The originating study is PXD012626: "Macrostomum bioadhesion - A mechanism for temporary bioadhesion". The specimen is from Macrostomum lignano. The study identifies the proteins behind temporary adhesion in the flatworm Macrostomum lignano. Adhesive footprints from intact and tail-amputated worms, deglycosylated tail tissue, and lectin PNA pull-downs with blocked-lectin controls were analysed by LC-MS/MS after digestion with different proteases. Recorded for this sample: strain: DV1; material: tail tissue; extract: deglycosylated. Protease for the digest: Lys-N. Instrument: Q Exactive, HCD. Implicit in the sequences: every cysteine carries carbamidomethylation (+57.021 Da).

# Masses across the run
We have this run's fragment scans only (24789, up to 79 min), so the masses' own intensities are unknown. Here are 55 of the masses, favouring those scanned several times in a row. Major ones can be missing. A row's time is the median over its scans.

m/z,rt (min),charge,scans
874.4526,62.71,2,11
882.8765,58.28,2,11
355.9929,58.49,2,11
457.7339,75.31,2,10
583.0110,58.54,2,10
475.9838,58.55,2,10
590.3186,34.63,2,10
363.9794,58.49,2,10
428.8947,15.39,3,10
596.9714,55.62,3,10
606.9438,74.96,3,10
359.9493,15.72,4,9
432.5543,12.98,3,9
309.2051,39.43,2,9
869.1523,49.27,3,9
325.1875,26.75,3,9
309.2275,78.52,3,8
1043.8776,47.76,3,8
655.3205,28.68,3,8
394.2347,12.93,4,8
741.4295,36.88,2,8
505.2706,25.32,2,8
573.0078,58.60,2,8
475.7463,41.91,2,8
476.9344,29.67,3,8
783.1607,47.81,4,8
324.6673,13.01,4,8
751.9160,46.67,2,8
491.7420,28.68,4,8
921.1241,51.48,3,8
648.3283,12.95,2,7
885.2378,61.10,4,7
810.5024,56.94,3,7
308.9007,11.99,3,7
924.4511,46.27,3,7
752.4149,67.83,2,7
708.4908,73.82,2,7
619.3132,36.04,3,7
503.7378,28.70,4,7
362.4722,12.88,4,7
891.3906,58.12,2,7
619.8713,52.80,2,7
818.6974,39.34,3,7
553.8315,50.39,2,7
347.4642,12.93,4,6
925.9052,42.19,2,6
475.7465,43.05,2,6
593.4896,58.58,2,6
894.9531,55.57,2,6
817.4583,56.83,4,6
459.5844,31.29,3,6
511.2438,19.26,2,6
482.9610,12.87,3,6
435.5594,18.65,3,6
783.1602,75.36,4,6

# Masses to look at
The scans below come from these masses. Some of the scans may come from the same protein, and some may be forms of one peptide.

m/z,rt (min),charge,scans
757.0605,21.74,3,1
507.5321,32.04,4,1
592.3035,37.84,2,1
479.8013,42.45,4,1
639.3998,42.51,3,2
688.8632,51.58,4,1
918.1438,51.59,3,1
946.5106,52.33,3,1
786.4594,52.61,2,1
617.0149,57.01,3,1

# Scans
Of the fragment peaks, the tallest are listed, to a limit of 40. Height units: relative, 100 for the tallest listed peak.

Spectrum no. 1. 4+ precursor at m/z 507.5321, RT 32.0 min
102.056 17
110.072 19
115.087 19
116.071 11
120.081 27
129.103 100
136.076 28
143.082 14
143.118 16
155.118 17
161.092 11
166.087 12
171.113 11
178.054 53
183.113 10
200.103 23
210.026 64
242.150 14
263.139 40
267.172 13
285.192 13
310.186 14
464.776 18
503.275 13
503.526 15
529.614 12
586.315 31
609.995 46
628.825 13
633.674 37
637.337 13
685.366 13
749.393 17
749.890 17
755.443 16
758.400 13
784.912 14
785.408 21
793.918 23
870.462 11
Rank 1: KAAGLAELTEDERRQLRA
Reliability: 90%
Protein: SAP domain-containing protein (BOX15_Mlig028586g1, A0A267FDZ8)
Ion assignments:
267.172: y6 3+
464.776: y7 2+
310.186: y7 3+
637.337: y10 2+
758.400: y12 2+
793.918: y13 2+
529.614: y13 3+
586.315: y15 3+
609.995: y16 3+
633.674: y17 3+
628.825: y10-NH3 2+
685.366: y11-NH3 2+
749.393: y12-H2O 2+
749.890: y12-NH3 2+
784.912: y13-H2O 2+
785.408: y13-NH3 2+
870.462: y15-NH3 2+
183.113: b2-NH3
503.275: precursor-NH3 4+
200.103: internal AAG
242.150: internal AGL
102.056: imm(E)
503.526: precursor-NH3 4+ iso1

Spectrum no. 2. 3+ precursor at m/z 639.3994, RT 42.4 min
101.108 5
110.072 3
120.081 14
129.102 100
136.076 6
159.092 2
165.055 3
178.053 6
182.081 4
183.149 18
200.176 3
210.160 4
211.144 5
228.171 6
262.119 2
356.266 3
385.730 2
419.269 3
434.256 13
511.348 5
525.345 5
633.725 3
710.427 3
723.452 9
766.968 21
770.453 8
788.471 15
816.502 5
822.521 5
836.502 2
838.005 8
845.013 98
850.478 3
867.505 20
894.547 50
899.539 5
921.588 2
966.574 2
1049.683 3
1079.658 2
Rank 1: KVGVSPLRIVPPNSALRL
Reliability: 99%
Protein: Major vault protein (A0A1I8JD39)
Ion assignments:
770.453: y7
385.730: y7 2+
867.505: y8
434.256: y8 2+
966.574: y9
1079.658: y10
723.452: y13 2+
766.968: y14 2+
816.502: y15 2+
845.013: y16 2+
894.547: y17 2+
228.171: b2
419.269: b8 2+
1049.683: b10
525.345: b10 2+
850.478: y8-NH3
836.502: y16-NH3 2+
210.160: b2-H2O
211.144: b2-NH3
101.108: a1
200.176: a2
633.725: precursor-NH3 3+

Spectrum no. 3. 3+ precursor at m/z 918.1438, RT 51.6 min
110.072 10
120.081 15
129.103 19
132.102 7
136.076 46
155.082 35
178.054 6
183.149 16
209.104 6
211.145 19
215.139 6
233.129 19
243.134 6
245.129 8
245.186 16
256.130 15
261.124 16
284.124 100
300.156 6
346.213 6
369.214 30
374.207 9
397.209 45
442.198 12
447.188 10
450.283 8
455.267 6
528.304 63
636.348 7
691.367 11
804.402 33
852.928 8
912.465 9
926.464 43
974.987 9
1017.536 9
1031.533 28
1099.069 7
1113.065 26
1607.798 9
Rank 1: KLAHADQEIRMAQDPFPLYPGEIL
Reliability: 90%
Protein: Major vault protein (A0A1I8JD39)
Ion assignments:
132.102: y1
245.186: y2
528.304: y5
691.367: y6
450.283: b4
636.348: b6
1607.798: b14
804.402: b14 2+
852.928: b15 2+
926.464: b16 2+
974.987: b17 2+
1031.533: b18 2+
1113.065: b19 2+
912.465: precursor-NH3 3+
155.082: internal PG
183.149: internal PL-CO
209.104: internal AH
211.145: internal PL
215.139: internal EI-CO
233.129: internal YP-CO
243.134: internal EI
245.129: internal PF
261.124: internal YP
284.124: internal PGE
300.156: internal GEI
374.207: internal PLY
397.209: internal PGEI
447.188: internal YPGE
455.267: internal PFPL
110.072: imm(H)
120.081: imm(F)
136.076: imm(Y)

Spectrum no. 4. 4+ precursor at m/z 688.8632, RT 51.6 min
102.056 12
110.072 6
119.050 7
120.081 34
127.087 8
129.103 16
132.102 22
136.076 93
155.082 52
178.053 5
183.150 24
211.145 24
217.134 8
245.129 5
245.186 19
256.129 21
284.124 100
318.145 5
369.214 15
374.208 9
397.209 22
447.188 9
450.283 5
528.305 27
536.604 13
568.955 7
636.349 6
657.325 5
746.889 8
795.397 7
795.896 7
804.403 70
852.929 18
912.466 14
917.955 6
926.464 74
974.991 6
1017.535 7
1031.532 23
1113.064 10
Same neutral mass as scan 3, in a different charge state and at about the same time. Recurring here: that scan's b15 2+, b16 2+, b17 2+, b18 2+, b19 2+, y1, y2 and y5.
Rank 1: KLAHADQEIRMAQDPFPLYPGEIL
Reliability: 90%
Protein: Major vault protein (A0A1I8JD39)
Ion assignments:
132.102: y1
245.186: y2
528.305: y5
450.283: b4
636.349: b6
746.889: b13 2+
804.403: b14 2+
536.604: b14 3+
852.929: b15 2+
568.955: b15 3+
926.464: b16 2+
974.991: b17 2+
1031.532: b18 2+
1113.064: b19 2+
217.134: b4-NH3 2+
795.397: b14-H2O 2+
795.896: b14-NH3 2+
917.955: b16-NH3 2+
127.087: internal PG-CO
155.082: internal PG
183.150: internal PL-CO
211.145: internal PL
245.129: internal PF
284.124: internal PGE
318.145: internal YPG
374.208: internal PLY
397.209: internal PGEI
447.188: internal YPGE
657.325: internal PLYPGE
102.056: imm(E)
110.072: imm(H)
120.081: imm(F)
136.076: imm(Y)

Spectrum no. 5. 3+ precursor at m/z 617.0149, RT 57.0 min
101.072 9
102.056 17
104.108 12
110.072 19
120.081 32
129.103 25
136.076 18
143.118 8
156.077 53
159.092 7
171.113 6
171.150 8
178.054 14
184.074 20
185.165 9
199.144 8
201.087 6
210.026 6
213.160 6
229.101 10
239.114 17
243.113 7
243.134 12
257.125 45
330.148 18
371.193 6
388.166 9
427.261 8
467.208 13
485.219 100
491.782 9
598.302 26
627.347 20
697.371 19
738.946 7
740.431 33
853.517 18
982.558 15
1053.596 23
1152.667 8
Rank 1: KQIQELIEAVVLPMTH
Reliability: 99%
Protein: AAA domain-containing protein (A0A1I8GPP2)
Ion assignments:
156.077: y1
257.125: y2
388.166: y3
485.219: y4
243.113: y4 2+
598.302: y5
697.371: y6
627.347: b5
740.431: b6
853.517: b7
427.261: b7 2+
982.558: b8
491.782: b8 2+
1053.596: b9
1152.667: b10
239.114: y2-H2O
467.208: y4-H2O
143.118: internal AV-CO
171.113: internal AV
171.150: internal VV-CO
185.165: internal VL-CO
199.144: internal VV
201.087: internal EA
213.160: internal VL
229.101: internal PM
243.134: internal EL
330.148: internal PMT
371.193: internal IQE
101.072: imm(Q)
102.056: imm(E)
110.072: imm(H)

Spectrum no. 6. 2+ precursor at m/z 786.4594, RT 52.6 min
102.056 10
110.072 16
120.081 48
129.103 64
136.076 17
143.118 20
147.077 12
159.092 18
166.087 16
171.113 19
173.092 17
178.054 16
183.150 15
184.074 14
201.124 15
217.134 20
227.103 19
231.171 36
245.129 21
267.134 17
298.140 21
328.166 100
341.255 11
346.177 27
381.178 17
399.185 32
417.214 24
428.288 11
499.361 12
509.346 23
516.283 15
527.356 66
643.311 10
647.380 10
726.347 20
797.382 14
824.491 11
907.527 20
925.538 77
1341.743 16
Rank 1: KVLSVPEATPFTAVL
Reliability: 90%
Protein: Ubiquitin-fold modifier 1 (BOX15_Mlig033976g1, A0A267EWF4)
Ion assignments:
231.171: y2
647.380: y6
341.255: b3
428.288: b4
527.356: b5
824.491: b8
925.538: b9
1341.743: b13
509.346: b5-H2O
907.527: b9-H2O
499.361: a5
298.140: internal PEA
328.166: internal TPF-H2O
346.177: internal TPF
417.214: internal ATPF
516.283: internal PFTAV
643.311: internal PEATPF
102.056: imm(E)
120.081: imm(F)

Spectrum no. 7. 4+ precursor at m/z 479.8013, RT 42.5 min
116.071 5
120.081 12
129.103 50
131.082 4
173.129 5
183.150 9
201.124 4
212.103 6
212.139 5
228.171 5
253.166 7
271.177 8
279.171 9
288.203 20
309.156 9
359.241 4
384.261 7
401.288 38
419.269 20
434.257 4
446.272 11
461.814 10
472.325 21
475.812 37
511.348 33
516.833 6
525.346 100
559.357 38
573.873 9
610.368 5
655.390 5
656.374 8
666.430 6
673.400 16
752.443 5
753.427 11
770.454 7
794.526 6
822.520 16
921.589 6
Same neutral mass as scan 2, in a different charge state and at about the same time. Shared peaks include that scan's b2, b8 2+, b10 2+, y7 and y8 2+.
Rank 1: KVGVSPLRIVPPNSALRL
Reliability: 99%
Protein: Major vault protein (A0A1I8JD39)
Ion assignments:
288.203: y2
401.288: y3
472.325: y4
559.357: y5
673.400: y6
770.454: y7
434.257: y8 2+
228.171: b2
384.261: b4
419.269: b8 2+
475.812: b9 2+
525.346: b10 2+
573.873: b11 2+
271.177: y2-NH3
655.390: y6-H2O
656.374: y6-NH3
752.443: y7-H2O
753.427: y7-NH3
516.833: b10-NH3 2+
212.103: internal PN
309.156: internal PPN

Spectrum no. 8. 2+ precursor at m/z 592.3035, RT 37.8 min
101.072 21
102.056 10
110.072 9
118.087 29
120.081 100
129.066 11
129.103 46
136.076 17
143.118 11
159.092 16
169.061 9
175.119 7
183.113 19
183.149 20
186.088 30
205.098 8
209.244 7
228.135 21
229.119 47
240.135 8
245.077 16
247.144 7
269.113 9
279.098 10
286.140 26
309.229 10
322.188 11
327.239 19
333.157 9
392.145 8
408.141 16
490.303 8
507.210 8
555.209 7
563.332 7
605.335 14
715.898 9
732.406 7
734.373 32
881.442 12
Rank 1: KVVYDEFGQV
Reliability: 99%
Protein: Major vault protein (A0A1I8JD39)
Ion assignments:
118.087: y1
327.239: b3
490.303: b4
605.335: b5
734.373: b6
881.442: b7
228.135: y2-H2O
229.119: y2-NH3
286.140: y3-NH3
309.229: b3-H2O
186.088: internal GQ
205.098: internal FG
245.077: internal DE
279.098: internal YD
333.157: internal FGQ
392.145: internal DEF
408.141: internal YDE
507.210: internal VYDE
555.209: internal YDEF
101.072: imm(Q)
102.056: imm(E)
120.081: imm(F)
136.076: imm(Y)

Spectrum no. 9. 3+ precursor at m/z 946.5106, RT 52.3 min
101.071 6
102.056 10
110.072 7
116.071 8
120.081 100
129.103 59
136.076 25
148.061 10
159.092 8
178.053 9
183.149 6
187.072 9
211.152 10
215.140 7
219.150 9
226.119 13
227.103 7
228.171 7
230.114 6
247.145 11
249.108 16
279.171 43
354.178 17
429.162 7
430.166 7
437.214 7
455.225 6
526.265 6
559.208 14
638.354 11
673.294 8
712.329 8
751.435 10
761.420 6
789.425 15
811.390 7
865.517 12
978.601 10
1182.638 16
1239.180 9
Rank 1: KVPPATSAIITNDGVGINPQQTAGEVFL
Reliability: 60%
Protein: Ubiquitin-fold modifier 1 (BOX15_Mlig033976g1, A0A267EWF4), if the peptide is right
Ion assignments:
279.171: y2
228.171: b2
865.517: b9
978.601: b10
761.420: b16 2+
230.114: internal TAG
354.178: internal PQQ
455.225: internal PQQT
526.265: internal PQQTA
101.071: imm(Q)
102.056: imm(E)
120.081: imm(F)

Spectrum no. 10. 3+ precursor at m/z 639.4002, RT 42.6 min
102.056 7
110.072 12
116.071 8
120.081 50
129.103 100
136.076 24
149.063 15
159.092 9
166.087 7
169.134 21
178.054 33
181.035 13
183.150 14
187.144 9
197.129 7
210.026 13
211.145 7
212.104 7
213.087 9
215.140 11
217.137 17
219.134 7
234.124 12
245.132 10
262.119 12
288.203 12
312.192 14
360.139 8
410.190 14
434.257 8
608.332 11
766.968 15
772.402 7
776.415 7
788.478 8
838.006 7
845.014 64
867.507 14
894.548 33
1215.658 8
Same precursor as scan 2 and at about the same time. The peaks in common include scan 2's y8, y8 2+, y14 2+, y16 2+ and y17 2+.
Rank 1: KVGVSPLRIVPPNSALRL
Reliability: 90%
Protein: Major vault protein (A0A1I8JD39)
Ion assignments:
288.203: y2
867.507: y8
434.257: y8 2+
766.968: y14 2+
845.014: y16 2+
894.548: y17 2+
211.145: b2-NH3

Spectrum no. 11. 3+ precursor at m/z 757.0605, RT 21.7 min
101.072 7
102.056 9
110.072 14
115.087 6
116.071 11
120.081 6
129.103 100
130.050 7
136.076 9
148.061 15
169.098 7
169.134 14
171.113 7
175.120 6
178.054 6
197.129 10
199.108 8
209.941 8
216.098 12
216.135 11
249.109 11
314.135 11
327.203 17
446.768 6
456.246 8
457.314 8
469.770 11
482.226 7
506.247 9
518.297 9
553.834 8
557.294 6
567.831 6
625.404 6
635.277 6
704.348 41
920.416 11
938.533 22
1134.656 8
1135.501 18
Rank 1: KISKPAPTDPVSQSEPTKETE
Reliability: 99%
Protein: a variant or close relative of SAP domain-containing protein (BOX15_Mlig028586g1, A0A267FDZ8)
Ion assignments:
148.061: y1
249.109: y2
506.247: y4
704.348: y6
920.416: y8
457.314: b4
625.404: b6
938.533: b9
469.770: b9 2+
518.297: b10 2+
1134.656: b11
567.831: b11 2+
130.050: y1-H2O
314.135: internal PTD
327.203: internal PTK
456.246: internal EPTK
482.226: internal PAPTD
557.294: internal PTKET
101.072: imm(Q)
102.056: imm(E)

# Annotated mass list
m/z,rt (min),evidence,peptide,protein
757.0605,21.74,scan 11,KISKPAPTDPVSQSEPTKETE,a variant or close relative of SAP domain-containing protein (A0A267FDZ8)
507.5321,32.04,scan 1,KAAGLAELTEDERRQLRA,SAP domain-containing protein (A0A267FDZ8)
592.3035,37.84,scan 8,KVVYDEFGQV,Major vault protein (A0A1I8JD39)
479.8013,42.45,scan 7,KVGVSPLRIVPPNSALRL,Major vault protein (A0A1I8JD39)
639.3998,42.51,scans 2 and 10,KVGVSPLRIVPPNSALRL,Major vault protein (A0A1I8JD39)
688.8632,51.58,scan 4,KLAHADQEIRMAQDPFPLYPGEIL,Major vault protein (A0A1I8JD39)
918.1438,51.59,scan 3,KLAHADQEIRMAQDPFPLYPGEIL,Major vault protein (A0A1I8JD39)
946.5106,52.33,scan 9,KVPPATSAIITNDGVGINPQQTAGEVFL (uncertain),"Ubiquitin-fold modifier 1 (A0A267EWF4), if the peptide is right"
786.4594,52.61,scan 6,KVLSVPEATPFTAVL,Ubiquitin-fold modifier 1 (A0A267EWF4)
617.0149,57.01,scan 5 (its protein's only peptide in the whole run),KQIQELIEAVVLPMTH,AAA domain-containing protein (A0A1I8GPP2) (rests on one peptide)

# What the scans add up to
- Scans 1 and 11: 2 peptides of SAP domain-containing protein (BOX15_Mlig028586g1, A0A267FDZ8) or of its close relatives.
- Scans 2, 3, 4, 7, 8 and 10: 3 peptides of Major vault protein (A0A1I8JD39). These scans cover residues 79-130 of its 861 residues.